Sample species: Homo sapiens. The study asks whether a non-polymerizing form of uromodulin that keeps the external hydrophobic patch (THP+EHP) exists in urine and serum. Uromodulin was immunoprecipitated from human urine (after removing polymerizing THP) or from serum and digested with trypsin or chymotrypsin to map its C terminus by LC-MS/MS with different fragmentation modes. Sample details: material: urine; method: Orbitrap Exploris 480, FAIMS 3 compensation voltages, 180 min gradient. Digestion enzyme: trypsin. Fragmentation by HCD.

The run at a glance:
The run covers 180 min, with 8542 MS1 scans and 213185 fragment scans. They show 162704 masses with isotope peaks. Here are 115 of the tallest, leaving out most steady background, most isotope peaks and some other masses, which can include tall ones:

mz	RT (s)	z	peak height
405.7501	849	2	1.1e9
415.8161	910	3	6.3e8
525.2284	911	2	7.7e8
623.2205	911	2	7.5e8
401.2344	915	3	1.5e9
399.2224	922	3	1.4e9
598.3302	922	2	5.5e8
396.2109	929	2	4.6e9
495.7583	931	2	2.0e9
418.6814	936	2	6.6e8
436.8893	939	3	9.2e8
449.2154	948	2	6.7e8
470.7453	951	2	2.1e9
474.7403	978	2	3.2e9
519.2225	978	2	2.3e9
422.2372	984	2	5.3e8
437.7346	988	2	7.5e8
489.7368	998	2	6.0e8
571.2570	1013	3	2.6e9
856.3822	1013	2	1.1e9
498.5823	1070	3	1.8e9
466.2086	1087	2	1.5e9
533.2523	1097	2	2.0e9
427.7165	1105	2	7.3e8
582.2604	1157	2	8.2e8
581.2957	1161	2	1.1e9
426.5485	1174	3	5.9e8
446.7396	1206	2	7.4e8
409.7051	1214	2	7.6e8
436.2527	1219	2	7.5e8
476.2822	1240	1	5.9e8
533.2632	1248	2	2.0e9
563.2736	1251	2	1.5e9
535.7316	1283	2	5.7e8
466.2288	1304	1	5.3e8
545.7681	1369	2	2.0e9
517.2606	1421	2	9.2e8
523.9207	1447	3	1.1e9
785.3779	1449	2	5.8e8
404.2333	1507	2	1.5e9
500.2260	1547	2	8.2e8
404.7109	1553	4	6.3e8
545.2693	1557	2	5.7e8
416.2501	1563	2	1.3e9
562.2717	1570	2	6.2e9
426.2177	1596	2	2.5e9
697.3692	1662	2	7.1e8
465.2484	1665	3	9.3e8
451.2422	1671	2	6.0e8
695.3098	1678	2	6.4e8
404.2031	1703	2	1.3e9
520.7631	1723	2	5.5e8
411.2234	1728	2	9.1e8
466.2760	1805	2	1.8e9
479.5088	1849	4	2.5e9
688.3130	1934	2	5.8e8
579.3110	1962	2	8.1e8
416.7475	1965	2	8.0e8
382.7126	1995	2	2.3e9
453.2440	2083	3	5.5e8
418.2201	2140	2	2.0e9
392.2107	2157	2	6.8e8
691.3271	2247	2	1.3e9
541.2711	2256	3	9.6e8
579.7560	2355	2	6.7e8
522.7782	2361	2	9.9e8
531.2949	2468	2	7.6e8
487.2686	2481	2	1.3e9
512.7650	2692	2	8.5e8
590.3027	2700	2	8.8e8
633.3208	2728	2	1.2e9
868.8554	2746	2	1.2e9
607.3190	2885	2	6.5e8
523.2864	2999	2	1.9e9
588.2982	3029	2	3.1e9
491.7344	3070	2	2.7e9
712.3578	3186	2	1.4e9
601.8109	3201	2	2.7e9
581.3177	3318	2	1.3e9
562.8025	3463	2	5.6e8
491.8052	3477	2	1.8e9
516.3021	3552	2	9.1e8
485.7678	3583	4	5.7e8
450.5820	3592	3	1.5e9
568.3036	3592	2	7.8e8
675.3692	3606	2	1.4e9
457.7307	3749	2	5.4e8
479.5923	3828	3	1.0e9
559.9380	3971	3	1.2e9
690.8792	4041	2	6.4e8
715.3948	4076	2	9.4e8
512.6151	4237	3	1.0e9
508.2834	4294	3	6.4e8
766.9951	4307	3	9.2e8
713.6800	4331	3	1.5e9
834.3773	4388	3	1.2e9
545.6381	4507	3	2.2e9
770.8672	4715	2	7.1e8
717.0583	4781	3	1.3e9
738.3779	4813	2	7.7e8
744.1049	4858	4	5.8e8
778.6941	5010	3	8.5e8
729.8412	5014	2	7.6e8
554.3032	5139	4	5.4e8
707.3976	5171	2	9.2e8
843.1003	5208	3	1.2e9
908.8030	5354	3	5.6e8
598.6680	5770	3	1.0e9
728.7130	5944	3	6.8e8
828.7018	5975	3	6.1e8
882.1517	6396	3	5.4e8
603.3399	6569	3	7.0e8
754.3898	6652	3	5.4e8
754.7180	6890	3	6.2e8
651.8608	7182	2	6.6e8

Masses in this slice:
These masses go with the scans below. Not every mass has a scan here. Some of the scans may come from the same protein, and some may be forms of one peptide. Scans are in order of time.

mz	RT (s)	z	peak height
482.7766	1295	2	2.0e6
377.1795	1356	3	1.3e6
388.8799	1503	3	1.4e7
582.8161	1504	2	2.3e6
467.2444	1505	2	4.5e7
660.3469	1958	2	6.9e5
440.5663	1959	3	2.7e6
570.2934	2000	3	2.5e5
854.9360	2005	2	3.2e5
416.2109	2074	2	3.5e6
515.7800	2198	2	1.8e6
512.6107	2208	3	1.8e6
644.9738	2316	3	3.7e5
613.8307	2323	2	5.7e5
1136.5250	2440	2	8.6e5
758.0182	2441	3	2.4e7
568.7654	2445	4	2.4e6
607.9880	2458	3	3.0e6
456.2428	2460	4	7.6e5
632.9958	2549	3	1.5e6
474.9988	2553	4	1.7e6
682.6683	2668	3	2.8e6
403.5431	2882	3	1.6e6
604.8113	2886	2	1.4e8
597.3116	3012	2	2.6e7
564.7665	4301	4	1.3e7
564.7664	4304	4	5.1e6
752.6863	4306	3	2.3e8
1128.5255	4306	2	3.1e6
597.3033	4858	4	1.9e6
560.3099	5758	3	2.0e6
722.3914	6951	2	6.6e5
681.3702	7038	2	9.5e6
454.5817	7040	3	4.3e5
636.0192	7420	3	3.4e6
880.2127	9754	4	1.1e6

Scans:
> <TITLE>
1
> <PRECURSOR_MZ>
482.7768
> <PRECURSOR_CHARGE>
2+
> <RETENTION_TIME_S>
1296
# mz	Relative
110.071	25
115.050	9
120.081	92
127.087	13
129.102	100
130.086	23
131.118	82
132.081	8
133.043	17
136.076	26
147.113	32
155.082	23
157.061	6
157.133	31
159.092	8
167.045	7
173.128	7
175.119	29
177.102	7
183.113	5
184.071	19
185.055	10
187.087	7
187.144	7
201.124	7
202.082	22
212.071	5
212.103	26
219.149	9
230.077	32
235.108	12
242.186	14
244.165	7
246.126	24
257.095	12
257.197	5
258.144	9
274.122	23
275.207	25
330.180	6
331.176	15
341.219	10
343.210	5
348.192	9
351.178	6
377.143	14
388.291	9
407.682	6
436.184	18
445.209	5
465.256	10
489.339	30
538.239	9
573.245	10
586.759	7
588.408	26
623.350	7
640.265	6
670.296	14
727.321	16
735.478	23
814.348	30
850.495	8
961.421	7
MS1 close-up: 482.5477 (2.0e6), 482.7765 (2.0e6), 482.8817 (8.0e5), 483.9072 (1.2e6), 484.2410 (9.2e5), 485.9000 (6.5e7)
Peak assignments: {"imm. F": 120.081, "y1-H2O+": 129.102, "y1-NH3+": 130.086, "y1+": 147.113, "a2+": 202.082, "b2+": 230.077, "y2-H2O+": 257.197, "y2+": 275.207, "int FVT-H2O": 330.180, "int FVT": 348.192, "b3+": 377.143, "y3+": 388.291, "y4+": 489.339, "y5+": 588.408, "y6+": 735.478, "y7+": 850.495}
Possible sequences:
  NDFVTLKK 99%
Protein: Keratin, type II cytoskeletal 2 epidermal (KRT2, P35908) (or a close relative), a common contaminant

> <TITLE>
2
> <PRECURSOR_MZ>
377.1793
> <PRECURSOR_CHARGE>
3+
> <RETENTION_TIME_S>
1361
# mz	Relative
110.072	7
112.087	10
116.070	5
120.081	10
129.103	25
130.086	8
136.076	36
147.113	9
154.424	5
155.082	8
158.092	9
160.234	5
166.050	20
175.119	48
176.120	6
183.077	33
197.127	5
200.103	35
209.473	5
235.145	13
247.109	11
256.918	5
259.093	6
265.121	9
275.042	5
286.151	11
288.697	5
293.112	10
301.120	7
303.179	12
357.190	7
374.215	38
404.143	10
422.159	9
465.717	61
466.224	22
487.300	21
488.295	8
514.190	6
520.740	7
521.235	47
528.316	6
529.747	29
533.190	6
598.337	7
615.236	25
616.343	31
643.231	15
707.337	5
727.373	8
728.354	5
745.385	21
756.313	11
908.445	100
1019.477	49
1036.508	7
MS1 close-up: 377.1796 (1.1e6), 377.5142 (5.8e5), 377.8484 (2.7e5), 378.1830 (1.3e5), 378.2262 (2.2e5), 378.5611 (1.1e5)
Peak assignments: {"imm. R-NH3": 112.087, "imm. Y": 136.076, "y1-NH3+": 158.092, "y1+": 175.119, "y1+ 13C": 176.120, "b2-NH3+": 183.077, "b2+": 200.103, "y2-NH3+": 286.151, "y2+": 303.179, "y3-NH3+": 357.190, "y3+": 374.215, "y7++": 465.717, "y4+": 487.300, "b4+": 514.190, "y8-H2O++": 520.740, "y8-NH3++": 521.235, "y8++": 529.747, "y5-H2O+": 598.337, "a5+": 615.236, "y5+": 616.343, "b5+": 643.231, "b6+": 756.313}
Possible sequences:
  AQYEEIAQR + a sodium ion in place of a proton (+21.982 Da) (site open) 90%
Protein: Keratin, type II cytoskeletal 2 epidermal (KRT2, P35908) (or a close relative), a common contaminant

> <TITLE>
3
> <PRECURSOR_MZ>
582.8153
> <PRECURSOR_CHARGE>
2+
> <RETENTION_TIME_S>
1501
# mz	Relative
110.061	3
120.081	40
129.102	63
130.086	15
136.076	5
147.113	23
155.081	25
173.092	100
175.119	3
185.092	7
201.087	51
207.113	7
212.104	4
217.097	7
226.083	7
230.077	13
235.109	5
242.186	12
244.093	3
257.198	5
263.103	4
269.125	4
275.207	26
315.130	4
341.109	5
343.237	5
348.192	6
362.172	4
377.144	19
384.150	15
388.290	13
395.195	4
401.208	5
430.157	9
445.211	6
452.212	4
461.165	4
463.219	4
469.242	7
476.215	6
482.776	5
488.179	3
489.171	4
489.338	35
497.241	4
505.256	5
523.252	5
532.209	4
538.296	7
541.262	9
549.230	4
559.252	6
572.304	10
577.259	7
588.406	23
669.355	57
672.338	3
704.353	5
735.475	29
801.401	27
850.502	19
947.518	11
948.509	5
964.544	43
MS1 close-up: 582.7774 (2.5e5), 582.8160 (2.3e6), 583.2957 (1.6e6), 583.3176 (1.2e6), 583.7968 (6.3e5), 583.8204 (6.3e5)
Relative to scan 1, the neutral mass is about 200.08 Da heavier. Recurring here: scan 1's y1+, y2+, y3+, y4+, y5+, y6+ and y7+. Moved by the same mass: scan 1's b2+ to 430.157 (b4+ here).
Peak assignments: {"imm. F": 120.081, "y1-H2O+": 129.102, "y1-NH3+": 130.086, "y1+": 147.113, "a2+": 173.092, "b2+": 201.087, "int EN-H2O": 226.083, "int ND": 230.077, "int DF-CO": 235.109, "int LK": 242.186, "int EN": 244.093, "y2-H2O+": 257.198, "int DF": 263.103, "y2+": 275.207, "b3+": 315.130, "int FVT": 348.192, "int DFV": 362.172, "int NDF": 377.144, "y3+": 388.290, "b4+": 430.157, "int DFVT": 463.219, "int NDFV": 476.215, "y8++": 482.776, "y4+": 489.338, "y9-H2O++": 538.296, "y5+": 588.406, "y6+": 735.475, "y7+": 850.502, "y8-NH3+": 947.518, "y8+": 964.544}
Possible sequences:
  AENDFVTLKK 99%
Protein: Keratin, type II cytoskeletal 2 epidermal (KRT2, P35908) (or a close relative), a common contaminant

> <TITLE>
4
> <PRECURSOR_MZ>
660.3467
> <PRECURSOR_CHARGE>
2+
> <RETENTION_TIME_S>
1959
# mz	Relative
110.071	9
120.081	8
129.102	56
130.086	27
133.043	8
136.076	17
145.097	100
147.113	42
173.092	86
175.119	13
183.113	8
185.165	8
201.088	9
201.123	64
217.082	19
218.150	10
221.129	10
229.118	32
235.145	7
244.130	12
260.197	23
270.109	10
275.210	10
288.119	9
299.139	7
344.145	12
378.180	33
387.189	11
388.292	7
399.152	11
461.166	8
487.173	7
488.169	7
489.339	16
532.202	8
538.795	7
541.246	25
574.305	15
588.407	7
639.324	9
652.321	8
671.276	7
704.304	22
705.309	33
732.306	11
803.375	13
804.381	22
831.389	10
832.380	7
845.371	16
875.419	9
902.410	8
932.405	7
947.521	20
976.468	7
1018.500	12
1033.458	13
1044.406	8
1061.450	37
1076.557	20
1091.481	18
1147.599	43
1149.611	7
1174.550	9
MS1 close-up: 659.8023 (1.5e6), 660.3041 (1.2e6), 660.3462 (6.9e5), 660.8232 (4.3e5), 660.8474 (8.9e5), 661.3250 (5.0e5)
Compared with scan 3, the neutral mass is about 155.06 Da heavier. Shared peaks include that scan's y1+, y2+, y3+, y4+ and y5+.
Peak assignments: {"imm. F": 120.081, "y1-H2O+": 129.102, "y1-NH3+": 130.086, "a2+": 145.097, "y1+": 147.113, "b2+": 173.092, "b3+": 244.130, "y2+": 275.210, "y3+": 388.292, "y4+": 489.339, "y10++": 574.305, "y5+": 588.407, "b9+": 932.405, "y8+": 947.521, "y9+": 1076.557, "y10+": 1147.599}
Possible sequences:
  TAAEN[Ammonia-loss]DFVTLKK 70%
  something else 30%
Protein: Keratin, type II cytoskeletal 2 epidermal (KRT2, P35908) (or a close relative), a common contaminant, if the peptide is right

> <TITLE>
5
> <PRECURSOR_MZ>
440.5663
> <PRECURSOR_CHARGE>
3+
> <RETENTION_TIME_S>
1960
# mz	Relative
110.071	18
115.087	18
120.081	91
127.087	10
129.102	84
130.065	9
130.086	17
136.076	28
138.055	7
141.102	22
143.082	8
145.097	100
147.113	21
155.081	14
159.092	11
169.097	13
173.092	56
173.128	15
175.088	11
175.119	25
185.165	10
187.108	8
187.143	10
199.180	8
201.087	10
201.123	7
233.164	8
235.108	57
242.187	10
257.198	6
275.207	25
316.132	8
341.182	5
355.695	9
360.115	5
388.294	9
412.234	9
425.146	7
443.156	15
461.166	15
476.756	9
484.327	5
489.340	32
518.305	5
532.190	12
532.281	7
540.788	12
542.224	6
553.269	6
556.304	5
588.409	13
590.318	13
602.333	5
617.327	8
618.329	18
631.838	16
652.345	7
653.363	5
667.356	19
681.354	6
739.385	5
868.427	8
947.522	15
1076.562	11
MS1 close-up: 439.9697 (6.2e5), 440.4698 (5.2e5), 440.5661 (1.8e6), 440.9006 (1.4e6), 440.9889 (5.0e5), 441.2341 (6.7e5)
Against scan 3, this peptide measures about 155.06 Da heavier. Recurring here: that scan's y1+, y2+, y3+, y4+ and y5+.
Peak assignments: {"imm. F": 120.081, "y1-H2O+": 129.102, "y1-NH3+": 130.086, "a2+": 145.097, "y1+": 147.113, "b2-H2O+": 155.081, "b2+": 173.092, "y2-H2O+": 257.198, "y2+": 275.207, "y3+": 388.294, "y4+": 489.340, "y5+": 588.409, "y8+": 947.522, "y9+": 1076.562}
Possible sequences:
  TAAEN[Ammonia-loss]DFVTLKK 70%
  something else 30%
Protein: Keratin, type II cytoskeletal 2 epidermal (KRT2, P35908) (or a close relative), a common contaminant, if the peptide is right

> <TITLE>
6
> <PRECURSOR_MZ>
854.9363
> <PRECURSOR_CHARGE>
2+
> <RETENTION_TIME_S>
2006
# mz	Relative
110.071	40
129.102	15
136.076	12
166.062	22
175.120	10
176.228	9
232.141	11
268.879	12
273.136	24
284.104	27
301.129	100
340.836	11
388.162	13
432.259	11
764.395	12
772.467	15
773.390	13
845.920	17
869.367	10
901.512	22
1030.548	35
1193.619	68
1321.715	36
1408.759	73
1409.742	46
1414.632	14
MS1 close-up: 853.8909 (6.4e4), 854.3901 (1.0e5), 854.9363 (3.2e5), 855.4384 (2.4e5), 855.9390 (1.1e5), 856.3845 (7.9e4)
Peak assignments: {"imm. H": 110.071, "imm. Y": 136.076, "y1+": 175.120, "y2+": 232.141, "a2+": 273.136, "b2+": 301.129, "b3+": 388.162, "y4+": 432.259, "y13-H2O++": 764.395, "y7+": 772.467, "prec-H2O++": 845.920, "y8+": 901.512, "y9+": 1030.548, "y10+": 1193.619, "y11+": 1321.715, "y12+": 1408.759}
Possible sequences:
  YHSKYEELQVTVGR 99%
Protein: Keratin, type II cytoskeletal 2 epidermal (KRT2, P35908) (or a close relative), a common contaminant

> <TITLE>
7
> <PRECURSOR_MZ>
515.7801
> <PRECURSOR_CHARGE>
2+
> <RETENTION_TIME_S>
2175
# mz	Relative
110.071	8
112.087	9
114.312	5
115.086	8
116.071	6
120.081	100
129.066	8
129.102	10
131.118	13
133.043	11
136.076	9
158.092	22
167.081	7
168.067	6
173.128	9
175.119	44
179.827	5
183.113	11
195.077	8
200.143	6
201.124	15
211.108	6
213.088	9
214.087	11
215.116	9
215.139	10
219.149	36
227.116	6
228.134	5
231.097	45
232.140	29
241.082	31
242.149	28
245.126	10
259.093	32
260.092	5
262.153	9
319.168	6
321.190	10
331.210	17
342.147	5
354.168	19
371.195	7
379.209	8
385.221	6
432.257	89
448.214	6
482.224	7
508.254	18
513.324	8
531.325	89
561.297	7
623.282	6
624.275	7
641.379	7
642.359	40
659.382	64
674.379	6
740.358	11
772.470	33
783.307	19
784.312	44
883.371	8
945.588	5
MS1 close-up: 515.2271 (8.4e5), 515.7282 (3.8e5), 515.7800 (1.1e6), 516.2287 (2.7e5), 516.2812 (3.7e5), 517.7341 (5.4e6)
Against scan 6, this peptide measures about 678.31 Da lighter. Recurring here: that scan's y1+, y2+, y4+ and y7+.
Peak assignments: {"imm. R-NH3": 112.087, "y1-NH3+": 158.092, "int VT-CO": 173.128, "y1+": 175.119, "int VT-H2O": 183.113, "int VT": 201.124, "y2-NH3+": 215.116, "int QV": 228.134, "a2+": 231.097, "y2+": 232.140, "b2-H2O+": 241.082, "int LQ": 242.149, "b2+": 259.093, "y6-H2O++": 321.190, "y3+": 331.210, "b3-H2O+": 354.168, "int ELQ": 371.195, "y4+": 432.257, "b4-H2O+": 482.224, "y5+": 531.325, "y6-H2O+": 641.379, "y6-NH3+": 642.359, "y6+": 659.382, "y7+": 772.470}
Possible sequences:
  EELQVTVGR 99%
Protein: Keratin, type II cytoskeletal 2 epidermal (KRT2, P35908) (or a close relative), a common contaminant

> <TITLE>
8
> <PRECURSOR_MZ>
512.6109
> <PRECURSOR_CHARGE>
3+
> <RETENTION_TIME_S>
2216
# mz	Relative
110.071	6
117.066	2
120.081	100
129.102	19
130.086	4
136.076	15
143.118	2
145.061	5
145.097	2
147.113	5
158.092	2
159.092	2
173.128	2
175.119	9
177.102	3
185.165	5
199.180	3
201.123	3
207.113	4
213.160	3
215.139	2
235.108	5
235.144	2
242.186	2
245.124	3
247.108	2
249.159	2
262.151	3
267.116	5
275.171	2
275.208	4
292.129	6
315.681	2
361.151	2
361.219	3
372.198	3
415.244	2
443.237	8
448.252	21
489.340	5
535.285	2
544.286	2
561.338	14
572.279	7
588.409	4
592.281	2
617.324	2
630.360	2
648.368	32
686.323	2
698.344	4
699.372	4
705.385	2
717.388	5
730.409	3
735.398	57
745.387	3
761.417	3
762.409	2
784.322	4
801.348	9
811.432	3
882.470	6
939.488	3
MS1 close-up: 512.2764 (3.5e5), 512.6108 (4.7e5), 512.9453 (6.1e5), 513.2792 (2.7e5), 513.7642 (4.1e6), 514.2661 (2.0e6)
Compared with scan 3, this peptide measures about 371.19 Da heavier. Recurring here: that scan's y1+, y2+, y4+ and y5+. Shifted by that mass: scan 3's b2+ to 572.279 (b5+ here), b3+ to 686.323 (b6+ here), b4+ to 801.348 (b7+ here).
Peak assignments: {"imm. F": 120.081, "y1-H2O+": 129.102, "y1-NH3+": 130.086, "y1+": 147.113, "y2+": 275.208, "b3+": 372.198, "a4+": 415.244, "b4+": 443.237, "y4+": 489.340, "a5+": 544.286, "b5+": 572.279, "y5+": 588.409, "b6+": 686.323, "b7-NH3+": 784.322, "b7+": 801.348}
Possible sequences:
  [Carbamyl]-RTAAENDFVTLKK 75%
  something else 25%
Protein: Keratin, type II cytoskeletal 2 epidermal (KRT2, P35908) (or a close relative), a common contaminant, if the peptide is right

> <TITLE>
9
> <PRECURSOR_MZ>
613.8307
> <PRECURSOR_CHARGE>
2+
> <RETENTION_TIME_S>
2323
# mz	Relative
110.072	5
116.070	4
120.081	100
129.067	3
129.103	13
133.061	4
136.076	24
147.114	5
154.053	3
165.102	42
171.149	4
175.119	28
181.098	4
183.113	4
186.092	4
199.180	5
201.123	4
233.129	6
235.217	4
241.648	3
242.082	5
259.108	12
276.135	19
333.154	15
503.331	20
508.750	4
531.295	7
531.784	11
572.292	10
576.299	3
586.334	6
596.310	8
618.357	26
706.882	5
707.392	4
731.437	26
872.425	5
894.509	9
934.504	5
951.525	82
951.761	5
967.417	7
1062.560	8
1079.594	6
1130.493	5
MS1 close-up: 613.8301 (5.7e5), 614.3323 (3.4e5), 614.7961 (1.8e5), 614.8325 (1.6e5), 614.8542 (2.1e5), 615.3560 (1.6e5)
Peak assignments: {"imm. F": 120.081, "imm. Y": 136.076, "y1+": 175.119, "int SL-H2O": 183.113, "int SL": 201.123, "b2-NH3+": 259.108, "b2+": 276.135, "b3+": 333.154, "y4+": 503.331, "y9-H2O++": 531.295, "y9-NH3++": 531.784, "y5+": 618.357, "y6+": 731.437, "y7+": 894.509, "y8-NH3+": 934.504, "y8+": 951.525, "y9-NH3+": 1062.560, "y9+": 1079.594}
Possible sequences:
  FQGYIDSLKR 99%
Protein: Keratin, type II cytoskeletal 2 epidermal (KRT2, P35908) (or a close relative), a common contaminant

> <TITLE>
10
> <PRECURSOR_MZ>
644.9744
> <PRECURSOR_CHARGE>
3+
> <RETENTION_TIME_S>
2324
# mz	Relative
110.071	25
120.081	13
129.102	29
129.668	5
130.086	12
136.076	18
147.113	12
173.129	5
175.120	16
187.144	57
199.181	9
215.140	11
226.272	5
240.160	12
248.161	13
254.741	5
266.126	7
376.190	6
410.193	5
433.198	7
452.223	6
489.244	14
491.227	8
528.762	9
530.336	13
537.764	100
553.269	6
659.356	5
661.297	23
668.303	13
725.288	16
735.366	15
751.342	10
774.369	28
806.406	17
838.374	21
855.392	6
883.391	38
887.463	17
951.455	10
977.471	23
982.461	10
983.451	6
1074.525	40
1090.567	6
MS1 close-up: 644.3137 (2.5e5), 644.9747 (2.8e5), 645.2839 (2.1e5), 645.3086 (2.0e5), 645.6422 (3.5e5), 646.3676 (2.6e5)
Peak assignments: {"imm. H": 110.071, "y1+": 175.120, "b2+": 266.126, "y3+": 376.190, "b8-H2O++": 433.198, "b4+": 452.223, "y4+": 491.227, "b5+": 553.269, "b6+": 668.303, "y6+": 725.288, "b7-H2O+": 751.342, "y7+": 838.374, "a8+": 855.392, "b8+": 883.391, "y8-CH4SO+": 887.463, "y8+": 951.455, "b9+": 982.461}
Possible sequences:
  HQSVTDTNVILSM[Oxidation]DNSR 99%
Protein: Keratin, type II cytoskeletal 2 epidermal (KRT2, P35908) (or a close relative), a common contaminant

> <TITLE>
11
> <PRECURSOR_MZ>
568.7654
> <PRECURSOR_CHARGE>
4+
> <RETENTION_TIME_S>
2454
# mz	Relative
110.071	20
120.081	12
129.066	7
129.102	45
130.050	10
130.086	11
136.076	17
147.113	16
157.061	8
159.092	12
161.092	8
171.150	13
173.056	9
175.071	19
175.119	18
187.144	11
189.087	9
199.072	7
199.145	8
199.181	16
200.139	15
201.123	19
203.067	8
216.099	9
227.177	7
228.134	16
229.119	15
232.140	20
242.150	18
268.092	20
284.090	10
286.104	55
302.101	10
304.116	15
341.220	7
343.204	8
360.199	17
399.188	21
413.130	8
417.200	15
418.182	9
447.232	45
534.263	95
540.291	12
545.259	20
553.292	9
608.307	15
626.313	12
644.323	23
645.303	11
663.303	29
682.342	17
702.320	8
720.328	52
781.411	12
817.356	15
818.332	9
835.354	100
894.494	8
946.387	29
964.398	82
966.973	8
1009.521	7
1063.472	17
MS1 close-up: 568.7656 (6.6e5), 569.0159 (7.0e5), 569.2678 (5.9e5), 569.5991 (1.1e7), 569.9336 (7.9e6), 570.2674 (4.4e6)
Peak assignments: {"y1-H2O+": 129.102, "y1-NH3+": 130.086, "imm. Y": 136.076, "y1+": 147.113, "a2+": 161.092, "b2+": 189.087, "y5+": 682.342, "y6+": 781.411, "y7+": 894.494, "y8+": 1009.521, "b18++": 1063.472}
Possible sequences:
  TSQNSELNNM[Oxidation]QDLVEDYKK 90%
Protein: Keratin, type II cytoskeletal 2 epidermal (KRT2, P35908) (or a close relative), a common contaminant

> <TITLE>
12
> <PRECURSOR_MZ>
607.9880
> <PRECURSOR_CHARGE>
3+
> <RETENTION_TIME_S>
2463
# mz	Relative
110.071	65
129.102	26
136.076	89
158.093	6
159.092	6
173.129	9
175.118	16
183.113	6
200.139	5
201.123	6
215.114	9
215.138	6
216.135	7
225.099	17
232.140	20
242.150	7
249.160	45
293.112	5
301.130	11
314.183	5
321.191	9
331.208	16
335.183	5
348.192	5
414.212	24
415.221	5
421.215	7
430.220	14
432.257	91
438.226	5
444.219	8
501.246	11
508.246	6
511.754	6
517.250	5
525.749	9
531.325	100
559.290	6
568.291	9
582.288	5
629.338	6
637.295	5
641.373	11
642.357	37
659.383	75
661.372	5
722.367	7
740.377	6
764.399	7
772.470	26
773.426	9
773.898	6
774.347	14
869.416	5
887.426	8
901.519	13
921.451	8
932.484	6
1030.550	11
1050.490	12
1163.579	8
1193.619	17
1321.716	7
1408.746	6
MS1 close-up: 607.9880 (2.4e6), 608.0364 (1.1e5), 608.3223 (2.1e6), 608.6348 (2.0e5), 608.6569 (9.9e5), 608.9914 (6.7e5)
Relative to scan 6, the neutral mass is about 113.08 Da heavier. Shared peaks include scan 6's y2+, y4+, y7+, y8+, y9+, y10+, y11+ and y12+. Shifted by that mass: that scan's b2+ to 414.212 (b3+ here), b3+ to 501.246 (b4+ here).
Peak assignments: {"imm. H": 110.071, "imm. Y": 136.076, "y1-NH3+": 158.093, "int VT-CO": 173.129, "y1+": 175.118, "int VT-H2O": 183.113, "int VT": 201.123, "y2-NH3+": 215.114, "int SK": 216.135, "int HS": 225.099, "y2+": 232.140, "int LQ": 242.150, "a2+": 249.160, "int YE": 293.112, "int YH": 301.130, "y3-NH3+": 314.183, "y6-H2O++": 321.191, "y3+": 331.208, "b3+": 414.212, "y4+": 432.257, "b4+": 501.246, "b8++": 525.749, "y5+": 531.325, "b9++": 582.288, "b5+": 629.338, "y6-H2O+": 641.373, "y6-NH3+": 642.357, "y6+": 659.383, "y13-H2O++": 764.399, "y7+": 772.470, "y8+": 901.519, "b7+": 921.451, "y9+": 1030.550, "b8+": 1050.490, "b9+": 1163.579, "y10+": 1193.619, "y11+": 1321.716, "y12+": 1408.746}
Possible sequences:
  LYHSKYEELQVTVGR 99%
Protein: Keratin, type II cytoskeletal 2 epidermal (KRT2, P35908) (or a close relative), a common contaminant

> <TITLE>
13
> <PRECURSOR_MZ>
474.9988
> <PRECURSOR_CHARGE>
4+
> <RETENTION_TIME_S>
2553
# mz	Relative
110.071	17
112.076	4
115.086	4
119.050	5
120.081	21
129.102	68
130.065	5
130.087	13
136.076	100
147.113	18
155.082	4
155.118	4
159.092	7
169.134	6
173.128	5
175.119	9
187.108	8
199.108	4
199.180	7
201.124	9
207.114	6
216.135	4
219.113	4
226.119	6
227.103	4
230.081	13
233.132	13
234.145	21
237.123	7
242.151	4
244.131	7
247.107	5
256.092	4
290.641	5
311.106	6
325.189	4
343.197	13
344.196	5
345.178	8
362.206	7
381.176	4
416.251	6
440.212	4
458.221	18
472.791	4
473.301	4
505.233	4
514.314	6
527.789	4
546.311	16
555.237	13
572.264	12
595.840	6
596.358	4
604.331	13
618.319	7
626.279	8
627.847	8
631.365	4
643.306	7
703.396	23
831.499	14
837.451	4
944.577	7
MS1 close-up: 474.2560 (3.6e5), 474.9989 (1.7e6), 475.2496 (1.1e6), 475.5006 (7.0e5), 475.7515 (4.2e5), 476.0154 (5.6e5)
Peak assignments: {"y1-H2O+": 129.102, "y1-NH3+": 130.087, "imm. Y": 136.076, "y1+": 147.113, "a2+": 216.135, "b2-H2O+": 226.119, "b2-NH3+": 227.103, "y2+": 234.145, "int LQ": 242.151, "b2+": 244.131, "int YM[Oxidation]": 311.106, "b3-H2O+": 325.189, "b3+": 343.197, "y3-H2O+": 344.196, "y3-NH3+": 345.178, "y3+": 362.206, "y7++": 416.251, "b4-H2O+": 440.212, "b4+": 458.221, "y8++": 472.791, "y9-CH4SO++": 514.314, "y9++": 546.311, "b5-NH3+": 555.237, "b5+": 572.264, "y10-CH4SO++": 595.840, "y5+": 604.331, "b6-NH3+": 626.279, "y10++": 627.847, "b6+": 643.306, "y6+": 703.396, "y7+": 831.499, "y8+": 944.577}
Possible sequences:
  KDVDNAYM[Oxidation]IKVELQSK 99%
Protein: Keratin, type II cytoskeletal 2 epidermal (KRT2, P35908) (or a close relative), a common contaminant

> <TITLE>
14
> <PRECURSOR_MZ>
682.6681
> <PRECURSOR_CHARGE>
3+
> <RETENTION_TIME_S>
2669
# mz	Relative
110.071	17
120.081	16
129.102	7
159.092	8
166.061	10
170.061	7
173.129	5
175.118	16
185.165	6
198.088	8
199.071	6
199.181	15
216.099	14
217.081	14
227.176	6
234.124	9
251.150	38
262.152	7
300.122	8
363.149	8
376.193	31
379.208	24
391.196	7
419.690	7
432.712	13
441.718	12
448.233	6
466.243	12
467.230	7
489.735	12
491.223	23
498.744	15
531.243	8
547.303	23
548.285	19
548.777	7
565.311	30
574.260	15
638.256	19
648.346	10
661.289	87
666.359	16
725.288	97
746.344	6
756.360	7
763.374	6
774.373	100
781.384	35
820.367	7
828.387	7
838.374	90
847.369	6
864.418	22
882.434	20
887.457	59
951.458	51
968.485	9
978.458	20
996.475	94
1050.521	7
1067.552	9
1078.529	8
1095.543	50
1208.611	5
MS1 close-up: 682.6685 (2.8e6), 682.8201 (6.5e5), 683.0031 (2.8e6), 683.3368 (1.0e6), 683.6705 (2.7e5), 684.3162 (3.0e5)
Compared with scan 10, this peptide measures about 113.08 Da heavier. The peaks in common include scan 10's y1+, y3+, y4+, y6+, y7+ and y8+. Shifted by that mass: that scan's b2+ to 379.208 (b3+ here), b4+ to 565.311 (b5+ here), b5+ to 666.359 (b6+ here), b6+ to 781.384 (b7+ here), b8+ to 996.475 (b9+ here).
Peak assignments: {"imm. H": 110.071, "y1+": 175.118, "int QS-H2O": 198.088, "int TD-H2O": 199.071, "int IL-CO": 199.181, "int QS": 216.099, "int TD": 217.081, "int IL": 227.176, "b2+": 251.150, "y2+": 262.152, "y6++": 363.149, "y3+": 376.193, "b3+": 379.208, "b7++": 391.196, "y7++": 419.690, "b8-H2O++": 432.712, "b8++": 441.718, "b4-H2O+": 448.233, "b4+": 466.243, "y8-H2O++": 467.230, "b9-H2O++": 489.735, "y4+": 491.223, "b9++": 498.744, "b5-H2O+": 547.303, "b5+": 565.311, "y5-CH4SO+": 574.260, "y5+": 638.256, "b6-H2O+": 648.346, "y6-CH4SO+": 661.289, "b6+": 666.359, "y6+": 725.288, "b7-H2O+": 763.374, "y7-CH4SO+": 774.373, "b7+": 781.384, "y7-H2O+": 820.367, "y7+": 838.374, "b8-H2O+": 864.418, "b8+": 882.434, "y8-CH4SO+": 887.457, "y8+": 951.458, "a9+": 968.485, "b9-H2O+": 978.458, "b9+": 996.475, "y9+": 1050.521, "a10+": 1067.552, "b10-NH3+": 1078.529, "b10+": 1095.543, "b11+": 1208.611}
Possible sequences:
  IHQSVTDTNVILSM[Oxidation]DNSR 99%
Protein: Keratin, type II cytoskeletal 2 epidermal (KRT2, P35908) (or a close relative), a common contaminant

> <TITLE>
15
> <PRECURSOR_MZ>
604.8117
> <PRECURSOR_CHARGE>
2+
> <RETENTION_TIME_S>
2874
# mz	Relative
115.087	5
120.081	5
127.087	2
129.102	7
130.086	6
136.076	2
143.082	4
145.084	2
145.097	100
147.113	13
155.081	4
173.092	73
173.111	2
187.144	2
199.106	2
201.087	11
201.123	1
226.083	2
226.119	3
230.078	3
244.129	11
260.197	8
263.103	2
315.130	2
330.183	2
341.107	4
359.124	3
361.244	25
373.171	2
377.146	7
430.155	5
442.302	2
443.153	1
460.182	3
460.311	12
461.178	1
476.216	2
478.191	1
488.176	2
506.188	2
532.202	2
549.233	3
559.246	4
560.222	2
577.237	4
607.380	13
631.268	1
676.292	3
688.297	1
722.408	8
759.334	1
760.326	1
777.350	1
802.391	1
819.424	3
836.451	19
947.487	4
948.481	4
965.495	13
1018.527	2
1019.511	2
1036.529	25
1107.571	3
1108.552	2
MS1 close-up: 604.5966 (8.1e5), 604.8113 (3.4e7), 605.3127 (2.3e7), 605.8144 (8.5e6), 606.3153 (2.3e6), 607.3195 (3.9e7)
Peak assignments: {"int AA-CO": 115.087, "imm. F": 120.081, "y1-H2O+": 129.102, "y1-NH3+": 130.086, "int AA": 143.082, "a2+": 145.097, "y1+": 147.113, "b2-H2O+": 155.081, "b2+": 173.092, "int AE": 201.087, "int VT": 201.123, "b3-H2O+": 226.119, "int ND": 230.078, "b3+": 244.129, "y2+": 260.197, "int DF": 263.103, "int AEN": 315.130, "y3+": 361.244, "b4+": 373.171, "int NDF": 377.146, "int AEND": 430.155, "y4-H2O+": 442.302, "y4+": 460.311, "int NDFV": 476.216, "int ENDF": 506.188, "y5+": 607.380, "y6+": 722.408, "y7-NH3+": 819.424, "y7+": 836.451, "y8-H2O+": 947.487, "y8+": 965.495, "y9-H2O+": 1018.527, "y9-NH3+": 1019.511, "y9+": 1036.529, "y10+": 1107.571}
Possible sequences:
  TAAENDFVTLK 99%
Protein: Keratin, type II cytoskeletal 2 epidermal (KRT2, P35908) (or a close relative), a common contaminant

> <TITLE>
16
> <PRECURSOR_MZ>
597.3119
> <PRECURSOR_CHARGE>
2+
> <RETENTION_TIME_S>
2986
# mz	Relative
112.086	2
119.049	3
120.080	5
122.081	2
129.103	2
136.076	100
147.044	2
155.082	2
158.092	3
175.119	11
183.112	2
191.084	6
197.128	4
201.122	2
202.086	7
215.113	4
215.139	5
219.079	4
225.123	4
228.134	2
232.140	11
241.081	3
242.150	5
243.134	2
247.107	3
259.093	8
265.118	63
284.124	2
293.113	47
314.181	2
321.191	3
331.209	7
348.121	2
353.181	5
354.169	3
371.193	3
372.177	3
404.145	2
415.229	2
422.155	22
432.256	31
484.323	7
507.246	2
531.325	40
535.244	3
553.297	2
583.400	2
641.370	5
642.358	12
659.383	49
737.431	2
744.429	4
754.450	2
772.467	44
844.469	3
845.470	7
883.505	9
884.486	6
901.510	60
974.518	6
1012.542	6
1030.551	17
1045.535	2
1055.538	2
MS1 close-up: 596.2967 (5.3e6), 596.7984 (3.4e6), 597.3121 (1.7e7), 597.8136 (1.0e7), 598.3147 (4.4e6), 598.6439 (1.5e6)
Compared with scan 7, the neutral mass is about 163.06 Da heavier. The peaks in common include that scan's y1+, y2+, y3+, y4+, y5+, y6+ and y7+. Moved by the same mass: that scan's b2+ to 422.155 (b3+ here).
Peak assignments: {"imm. R-NH3": 112.086, "imm. Y": 136.076, "y1-NH3+": 158.092, "y1+": 175.119, "int VT-H2O": 183.112, "int VT": 201.122, "y2-NH3+": 215.113, "int EL-CO": 215.139, "int EL-H2O": 225.123, "int QV": 228.134, "y2+": 232.140, "int EE-H2O": 241.081, "int LQ": 242.150, "int EL": 243.134, "int EE": 259.093, "a2+": 265.118, "b2+": 293.113, "y3-NH3+": 314.181, "y6-H2O++": 321.191, "y3+": 331.209, "int ELQ-H2O": 353.181, "int EEL-H2O": 354.169, "int ELQ": 371.193, "int EEL": 372.177, "b3-H2O+": 404.145, "y4-NH3+": 415.229, "b3+": 422.155, "y4+": 432.256, "a4+": 507.246, "y5+": 531.325, "b4+": 535.244, "y6-H2O+": 641.370, "y6-NH3+": 642.358, "y6+": 659.383, "y7-H2O+": 754.450, "y7+": 772.467, "y8-H2O+": 883.505, "y8-NH3+": 884.486, "y8+": 901.510, "y9-H2O+": 1012.542, "y9+": 1030.551}
Possible sequences:
  YEELQVTVGR 99%
Protein: Keratin, type II cytoskeletal 2 epidermal (KRT2, P35908) (or a close relative), a common contaminant

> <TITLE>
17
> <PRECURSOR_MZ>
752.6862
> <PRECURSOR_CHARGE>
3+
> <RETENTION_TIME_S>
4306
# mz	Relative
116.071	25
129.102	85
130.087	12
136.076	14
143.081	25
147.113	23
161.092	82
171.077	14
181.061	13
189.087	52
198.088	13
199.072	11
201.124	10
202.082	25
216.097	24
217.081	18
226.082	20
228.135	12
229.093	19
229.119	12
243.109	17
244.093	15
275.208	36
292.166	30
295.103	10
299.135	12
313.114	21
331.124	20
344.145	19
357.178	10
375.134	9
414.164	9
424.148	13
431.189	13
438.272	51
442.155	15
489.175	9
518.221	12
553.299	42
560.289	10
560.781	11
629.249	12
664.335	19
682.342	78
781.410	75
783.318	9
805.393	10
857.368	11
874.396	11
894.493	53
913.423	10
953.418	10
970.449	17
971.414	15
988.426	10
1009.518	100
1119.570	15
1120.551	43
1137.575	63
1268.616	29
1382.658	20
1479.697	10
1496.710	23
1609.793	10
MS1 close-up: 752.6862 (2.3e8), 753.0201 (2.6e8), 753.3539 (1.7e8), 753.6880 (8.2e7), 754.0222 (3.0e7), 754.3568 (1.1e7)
Relative to scan 11, this peptide measures about 16.00 Da lighter. Shared peaks include scan 11's b2+, y1+, y5+, y6+, y7+ and y8+.
Peak assignments: {"y1-H2O+": 129.102, "y1-NH3+": 130.087, "imm. Y": 136.076, "y1+": 147.113, "a2+": 161.092, "b2-H2O+": 171.077, "b2+": 189.087, "int SQ-H2O": 198.088, "int SE-H2O": 199.072, "int DL-CO": 201.124, "int NS": 202.082, "int SQ": 216.097, "int SE": 217.081, "int LN": 228.135, "int NN": 229.093, "int DL": 229.119, "int QN": 243.109, "int QD": 244.093, "y2+": 275.208, "int YK": 292.166, "b3-H2O+": 299.135, "int NSE-H2O": 313.114, "int NSE": 331.124, "int VED": 344.145, "int ELN": 357.178, "int MQD": 375.134, "b4-NH3+": 414.164, "b4+": 431.189, "y3+": 438.272, "int NMQD": 489.175, "b5+": 518.221, "y4+": 553.299, "y9-H2O++": 560.289, "y9-NH3++": 560.781, "b6-H2O+": 629.249, "y5-H2O+": 664.335, "y5+": 682.342, "y6+": 781.410, "y13++": 805.393, "b8-NH3+": 857.368, "b8+": 874.396, "y7+": 894.493, "y15++": 913.423, "y16++": 970.449, "b9-NH3+": 971.414, "b9+": 988.426, "y8+": 1009.518, "y9-H2O+": 1119.570, "y9-NH3+": 1120.551, "y9+": 1137.575, "y10+": 1268.616, "y11+": 1382.658, "y12-NH3+": 1479.697, "y12+": 1496.710, "y13+": 1609.793}
Possible sequences:
  TSQNSELNNMQDLVEDYKK 99%
Protein: Keratin, type II cytoskeletal 2 epidermal (KRT2, P35908) (or a close relative), a common contaminant

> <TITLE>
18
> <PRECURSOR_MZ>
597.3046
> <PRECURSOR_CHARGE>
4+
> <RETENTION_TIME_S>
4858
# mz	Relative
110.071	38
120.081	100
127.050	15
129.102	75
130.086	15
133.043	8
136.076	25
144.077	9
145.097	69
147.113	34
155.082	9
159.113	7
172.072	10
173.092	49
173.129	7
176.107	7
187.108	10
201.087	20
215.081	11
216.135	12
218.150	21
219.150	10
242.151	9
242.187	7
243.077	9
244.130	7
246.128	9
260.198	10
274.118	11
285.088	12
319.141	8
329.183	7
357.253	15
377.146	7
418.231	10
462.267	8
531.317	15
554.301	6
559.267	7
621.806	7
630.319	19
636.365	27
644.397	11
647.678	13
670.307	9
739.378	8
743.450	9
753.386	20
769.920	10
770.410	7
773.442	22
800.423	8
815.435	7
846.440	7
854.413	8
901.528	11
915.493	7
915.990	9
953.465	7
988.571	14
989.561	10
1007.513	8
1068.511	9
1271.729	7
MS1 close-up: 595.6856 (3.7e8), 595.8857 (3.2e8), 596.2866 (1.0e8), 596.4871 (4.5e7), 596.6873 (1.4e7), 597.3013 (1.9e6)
Against scan 15, this peptide measures about 1177.58 Da heavier. Recurring here: scan 15's b2+, b3+, y1+ and y2+.
Peak assignments: {"imm. F": 120.081, "y1-H2O+": 129.102, "y1-NH3+": 130.086, "imm. Y": 136.076, "a2+": 145.097, "y1+": 147.113, "b2-H2O+": 155.082, "b2+": 173.092, "a3+": 216.135, "y2-H2O+": 242.187, "b3+": 244.130, "y2+": 260.198, "int NDF": 377.146, "y4+": 554.301, "y6+": 739.378, "y13++": 769.920, "y7+": 854.413, "y8+": 953.465, "y17++": 1007.513, "y9+": 1068.511}
Possible sequences:
  TAAENDFVTLKKDVDNAYMIK 99%
Protein: Keratin, type II cytoskeletal 2 epidermal (KRT2, P35908) (or a close relative), a common contaminant
Another precursor seems to contribute: NGFIQSLKDDPSVSKEILAEAK (4+), giving b2+ 172.072, y2+ 218.150, b3+ 319.141, y4+ 418.231, y5+ 531.317, y6+ 644.397, y7+ 773.442, y9+ 988.571, y12+ 1271.729

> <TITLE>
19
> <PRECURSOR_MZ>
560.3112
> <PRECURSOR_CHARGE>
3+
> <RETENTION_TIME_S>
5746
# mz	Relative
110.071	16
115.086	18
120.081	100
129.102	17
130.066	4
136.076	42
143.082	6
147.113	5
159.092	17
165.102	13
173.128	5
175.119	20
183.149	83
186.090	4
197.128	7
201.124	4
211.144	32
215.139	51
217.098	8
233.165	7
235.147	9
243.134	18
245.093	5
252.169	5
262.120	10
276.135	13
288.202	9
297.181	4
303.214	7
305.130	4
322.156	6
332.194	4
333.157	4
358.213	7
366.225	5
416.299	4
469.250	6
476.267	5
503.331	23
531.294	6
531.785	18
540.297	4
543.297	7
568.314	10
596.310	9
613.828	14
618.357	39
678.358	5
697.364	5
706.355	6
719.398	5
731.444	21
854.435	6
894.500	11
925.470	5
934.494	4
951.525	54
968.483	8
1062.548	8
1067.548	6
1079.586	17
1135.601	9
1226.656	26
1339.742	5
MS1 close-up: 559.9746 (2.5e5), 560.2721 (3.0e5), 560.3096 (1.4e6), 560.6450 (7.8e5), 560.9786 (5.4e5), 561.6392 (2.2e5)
Against scan 9, this peptide measures about 452.26 Da heavier. Recurring here: scan 9's y1+, y4+, y5+, y6+, y7+, y8+ and y9+.
Peak assignments: {"imm. F": 120.081, "imm. Y": 136.076, "int SL-CO": 173.128, "y1+": 175.119, "int PI-CO": 183.149, "int QG": 186.090, "int SL": 201.124, "int PI": 211.144, "a2+": 215.139, "b2+": 243.134, "y4++": 252.169, "int FQ": 276.135, "y2+": 303.214, "int FQG": 333.157, "int PIF": 358.213, "y6++": 366.225, "y3+": 416.299, "y8++": 476.267, "y4+": 503.331, "y9-H2O++": 531.294, "y9-NH3++": 531.785, "y9++": 540.297, "int PIFQG": 543.297, "y10++": 613.828, "y5+": 618.357, "int PIFQGY": 706.355, "y6+": 731.444, "y7+": 894.500, "y8-NH3+": 934.494, "y8+": 951.525, "y9+": 1079.586, "y10+": 1226.656, "y11+": 1339.742}
Possible sequences:
  LEPIFQGYIDSLKR 99%
Protein: Keratin, type II cytoskeletal 2 epidermal (KRT2, P35908) (or a close relative), a common contaminant

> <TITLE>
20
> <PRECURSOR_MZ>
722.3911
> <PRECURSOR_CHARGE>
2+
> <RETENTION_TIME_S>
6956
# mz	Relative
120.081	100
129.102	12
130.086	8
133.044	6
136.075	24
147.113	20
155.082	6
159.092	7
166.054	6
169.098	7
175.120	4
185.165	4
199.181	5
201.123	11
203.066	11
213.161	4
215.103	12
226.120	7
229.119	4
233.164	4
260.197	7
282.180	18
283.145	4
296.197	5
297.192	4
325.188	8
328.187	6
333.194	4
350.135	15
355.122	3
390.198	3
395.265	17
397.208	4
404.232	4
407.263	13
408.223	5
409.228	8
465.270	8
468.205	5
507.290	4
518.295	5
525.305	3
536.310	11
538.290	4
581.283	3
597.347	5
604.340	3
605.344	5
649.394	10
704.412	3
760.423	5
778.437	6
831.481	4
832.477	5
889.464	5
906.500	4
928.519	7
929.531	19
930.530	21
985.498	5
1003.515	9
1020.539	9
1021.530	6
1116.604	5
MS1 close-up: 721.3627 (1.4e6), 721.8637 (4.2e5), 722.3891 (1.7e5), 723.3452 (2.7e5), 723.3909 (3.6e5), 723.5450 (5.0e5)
Peak assignments: {"imm. F": 120.081, "y1-H2O+": 129.102, "y1-NH3+": 130.086, "y1+": 147.113, "int DL-CO": 201.123, "b2+": 215.103, "int DL": 229.119, "y2+": 260.197, "b3+": 328.187, "y3+": 407.263, "y4-H2O+": 518.295, "y4+": 536.310, "b5+": 538.290, "y5+": 649.394, "y6-H2O+": 760.423, "y6+": 778.437, "y7-NH3+": 889.464, "y7+": 906.500, "y8-H2O+": 985.498, "y8+": 1003.515, "y9+": 1116.604}
Possible sequences:
  VDLLN[Ammonia-loss]QEIEFLK 60%
  something else 40%
Protein: Keratin, type II cytoskeletal 2 epidermal (KRT2, P35908) (or a close relative), a common contaminant, if the peptide is right

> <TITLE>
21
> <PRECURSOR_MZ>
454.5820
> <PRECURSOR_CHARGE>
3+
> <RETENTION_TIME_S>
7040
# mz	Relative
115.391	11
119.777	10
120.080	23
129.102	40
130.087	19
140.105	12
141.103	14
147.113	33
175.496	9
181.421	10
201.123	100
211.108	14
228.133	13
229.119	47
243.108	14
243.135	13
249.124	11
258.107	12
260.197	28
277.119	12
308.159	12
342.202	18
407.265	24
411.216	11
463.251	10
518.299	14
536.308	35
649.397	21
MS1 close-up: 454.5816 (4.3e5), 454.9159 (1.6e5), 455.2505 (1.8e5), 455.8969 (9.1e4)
Peak assignments: {"imm. F": 120.080, "y1-H2O+": 129.102, "y1-NH3+": 130.087, "y1+": 147.113, "a2+": 201.123, "b2-H2O+": 211.108, "int LN": 228.133, "b2+": 229.119, "int NQ": 243.108, "int EI": 243.135, "int EF-CO": 249.124, "int QE": 258.107, "y2+": 260.197, "int EF": 277.119, "b3+": 342.202, "y3+": 407.265, "y4-H2O+": 518.299, "y4+": 536.308, "y5+": 649.397}
Possible sequences:
  DLLNQEIEFLK 99%
Protein: Keratin, type II cytoskeletal 2 epidermal (KRT2, P35908) (or a close relative), a common contaminant

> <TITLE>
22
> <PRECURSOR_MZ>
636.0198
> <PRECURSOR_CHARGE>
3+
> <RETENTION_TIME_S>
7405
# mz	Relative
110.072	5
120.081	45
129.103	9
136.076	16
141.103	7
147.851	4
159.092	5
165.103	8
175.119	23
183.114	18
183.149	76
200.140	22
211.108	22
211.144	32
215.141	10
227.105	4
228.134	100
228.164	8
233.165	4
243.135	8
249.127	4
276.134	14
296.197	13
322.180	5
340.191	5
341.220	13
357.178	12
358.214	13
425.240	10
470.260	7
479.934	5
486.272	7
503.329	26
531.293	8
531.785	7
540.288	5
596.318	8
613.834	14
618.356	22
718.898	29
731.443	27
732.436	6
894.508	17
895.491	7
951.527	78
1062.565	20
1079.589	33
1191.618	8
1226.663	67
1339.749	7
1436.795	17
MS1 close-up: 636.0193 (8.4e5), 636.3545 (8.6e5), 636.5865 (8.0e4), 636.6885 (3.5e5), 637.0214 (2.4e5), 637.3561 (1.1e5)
Against scan 19, this peptide measures about 227.13 Da heavier. Shared peaks include that scan's y6+, y7+, y8+, y9+, y9++, y10+, y10++ and y11+. Moved by the same mass: that scan's b2+ to 470.260 (b4+ here).
Peak assignments: {"imm. F": 120.081, "imm. Y": 136.076, "y1+": 175.119, "int PI-CO": 183.149, "a2+": 200.140, "b2-NH3+": 211.108, "int PI": 211.144, "int LE-CO": 215.141, "int EP": 227.105, "b2+": 228.134, "int LE": 243.135, "int FQ": 276.134, "b3+": 341.220, "int NLE": 357.178, "int PIF": 358.214, "b4+": 470.260, "int PIFQ": 486.272, "y4+": 503.329, "y9-H2O++": 531.293, "y9-NH3++": 531.785, "y9++": 540.288, "y10++": 613.834, "y5+": 618.356, "y12++": 718.898, "y6+": 731.443, "y7+": 894.508, "y8+": 951.527, "y9-NH3+": 1062.565, "y9+": 1079.589, "y10+": 1226.663, "y11+": 1339.749, "y12+": 1436.795}
Possible sequences:
  INLEPIFQGYIDSLKR 99%
Protein: Keratin, type II cytoskeletal 2 epidermal (KRT2, P35908) (or a close relative), a common contaminant

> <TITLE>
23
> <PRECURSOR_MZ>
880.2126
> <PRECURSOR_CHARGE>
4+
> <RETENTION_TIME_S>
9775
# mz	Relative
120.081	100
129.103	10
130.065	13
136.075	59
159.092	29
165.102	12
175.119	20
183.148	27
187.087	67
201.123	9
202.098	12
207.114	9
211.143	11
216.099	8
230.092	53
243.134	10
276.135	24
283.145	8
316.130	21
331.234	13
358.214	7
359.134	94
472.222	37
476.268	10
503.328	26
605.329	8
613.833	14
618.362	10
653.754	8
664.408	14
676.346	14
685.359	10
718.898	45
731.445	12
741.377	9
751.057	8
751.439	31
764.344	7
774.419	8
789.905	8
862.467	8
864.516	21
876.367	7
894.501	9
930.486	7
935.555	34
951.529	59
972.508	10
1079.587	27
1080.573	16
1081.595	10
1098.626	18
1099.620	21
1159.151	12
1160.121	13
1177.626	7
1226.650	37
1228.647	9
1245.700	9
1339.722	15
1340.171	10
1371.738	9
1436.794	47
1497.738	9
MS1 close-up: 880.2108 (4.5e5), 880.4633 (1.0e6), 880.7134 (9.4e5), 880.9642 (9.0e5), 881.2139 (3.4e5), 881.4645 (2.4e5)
Compared with scan 22, the neutral mass is about 1611.78 Da heavier. Recurring here: scan 22's y7+, y8+, y9+, y10+, y10++, y11+, y12+ and y12++.
Peak assignments: {"imm. F": 120.081, "imm. Y": 136.075, "imm. W": 159.092, "y1+": 175.119, "int PI-CO": 183.148, "int SL": 201.123, "a1+": 202.098, "int PI": 211.143, "b1+": 230.092, "int EL": 243.134, "int FQ": 276.135, "int PIF": 358.214, "b2+": 359.134, "b3+": 472.222, "y8++": 476.268, "y4+": 503.328, "y10-NH3++": 605.329, "y10++": 613.833, "y5+": 618.362, "y12++": 718.898, "y6+": 731.445, "y13-H2O++": 774.419, "y7+": 894.501, "y8+": 951.529, "y9+": 1079.587, "y20++": 1159.151, "y10+": 1226.650, "y11+": 1339.722, "y12+": 1436.794, "b12-H2O+": 1497.738}
Possible sequences:
  [Carbamyl]-WELLQQM[Oxidation]NVGTRPINLEPIFQGYIDSLKR 85%
  something else 15%
Protein: Keratin, type II cytoskeletal 2 epidermal (KRT2, P35908) (or a close relative), a common contaminant

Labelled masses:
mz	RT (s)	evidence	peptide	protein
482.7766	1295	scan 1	NDFVTLKK	KRT2 (or a close relative), a contaminant
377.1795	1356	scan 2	AQYEEIAQR with a sodium ion in place of a proton (+21.982 Da) (unlocalised)	KRT2 (or a close relative), a contaminant
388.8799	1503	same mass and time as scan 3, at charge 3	AENDFVTLKK	KRT2 (or a close relative), a contaminant
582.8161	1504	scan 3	AENDFVTLKK	KRT2 (or a close relative), a contaminant
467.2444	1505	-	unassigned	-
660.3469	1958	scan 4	TAAEN[Ammonia-loss]DFVTLKK (uncertain)	KRT2 (or a close relative), a contaminant, if the peptide is right
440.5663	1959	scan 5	TAAEN[Ammonia-loss]DFVTLKK (uncertain)	KRT2 (or a close relative), a contaminant, if the peptide is right
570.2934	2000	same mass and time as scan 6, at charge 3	YHSKYEELQVTVGR	KRT2 (or a close relative), a contaminant
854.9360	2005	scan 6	YHSKYEELQVTVGR	KRT2 (or a close relative), a contaminant
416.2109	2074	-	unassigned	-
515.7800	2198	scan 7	EELQVTVGR	KRT2 (or a close relative), a contaminant
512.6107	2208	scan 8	[Carbamyl]-RTAAENDFVTLKK (uncertain)	KRT2 (or a close relative), a contaminant, if the peptide is right
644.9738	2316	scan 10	HQSVTDTNVILSM[Oxidation]DNSR	KRT2 (or a close relative), a contaminant
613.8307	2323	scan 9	FQGYIDSLKR	KRT2 (or a close relative), a contaminant
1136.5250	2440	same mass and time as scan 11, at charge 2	TSQNSELNNM[Oxidation]QDLVEDYKK	KRT2 (or a close relative), a contaminant
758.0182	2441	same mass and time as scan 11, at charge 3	TSQNSELNNM[Oxidation]QDLVEDYKK	KRT2 (or a close relative), a contaminant
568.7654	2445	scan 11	TSQNSELNNM[Oxidation]QDLVEDYKK	KRT2 (or a close relative), a contaminant
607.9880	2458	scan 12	LYHSKYEELQVTVGR	KRT2 (or a close relative), a contaminant
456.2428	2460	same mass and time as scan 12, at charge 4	LYHSKYEELQVTVGR	KRT2 (or a close relative), a contaminant
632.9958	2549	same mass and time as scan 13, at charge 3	KDVDNAYM[Oxidation]IKVELQSK	KRT2 (or a close relative), a contaminant
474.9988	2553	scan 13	KDVDNAYM[Oxidation]IKVELQSK	KRT2 (or a close relative), a contaminant
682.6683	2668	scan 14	IHQSVTDTNVILSM[Oxidation]DNSR	KRT2 (or a close relative), a contaminant
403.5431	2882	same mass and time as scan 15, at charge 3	TAAENDFVTLK	KRT2 (or a close relative), a contaminant
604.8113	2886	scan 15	TAAENDFVTLK	KRT2 (or a close relative), a contaminant
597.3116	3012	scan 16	YEELQVTVGR	KRT2 (or a close relative), a contaminant
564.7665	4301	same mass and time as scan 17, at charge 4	TSQNSELNNMQDLVEDYKK	KRT2 (or a close relative), a contaminant
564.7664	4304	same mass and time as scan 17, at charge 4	TSQNSELNNMQDLVEDYKK	KRT2 (or a close relative), a contaminant
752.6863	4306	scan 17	TSQNSELNNMQDLVEDYKK	KRT2 (or a close relative), a contaminant
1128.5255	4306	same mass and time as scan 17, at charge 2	TSQNSELNNMQDLVEDYKK	KRT2 (or a close relative), a contaminant
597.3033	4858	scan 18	TAAENDFVTLKKDVDNAYMIK	KRT2 (or a close relative), a contaminant
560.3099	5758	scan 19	LEPIFQGYIDSLKR	KRT2 (or a close relative), a contaminant
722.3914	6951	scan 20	VDLLN[Ammonia-loss]QEIEFLK (uncertain)	KRT2 (or a close relative), a contaminant, if the peptide is right
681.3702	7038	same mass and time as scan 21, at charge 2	DLLNQEIEFLK	KRT2 (or a close relative), a contaminant
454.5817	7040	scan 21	DLLNQEIEFLK	KRT2 (or a close relative), a contaminant
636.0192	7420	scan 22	INLEPIFQGYIDSLKR	KRT2 (or a close relative), a contaminant
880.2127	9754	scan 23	[Carbamyl]-WELLQQM[Oxidation]NVGTRPINLEPIFQGYIDSLKR	KRT2 (or a close relative), a contaminant

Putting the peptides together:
- Scans 1, 2, 3, 6, 7, 9, 10, 11, 12, 13, 14, 15, 16, 17, 18, 19, 21, 22 and 23: 18 peptides of Keratin, type II cytoskeletal 2 epidermal (KRT2, P35908), a common contaminant. These scans cover residues 210-238, 248-266, 276-302, 304-314, 324-341, 354-362 and 370-384 of its 639 residues. 1 of the peptides could also come from a close relative. Scans 4, 5, 8 and 20 may belong here too.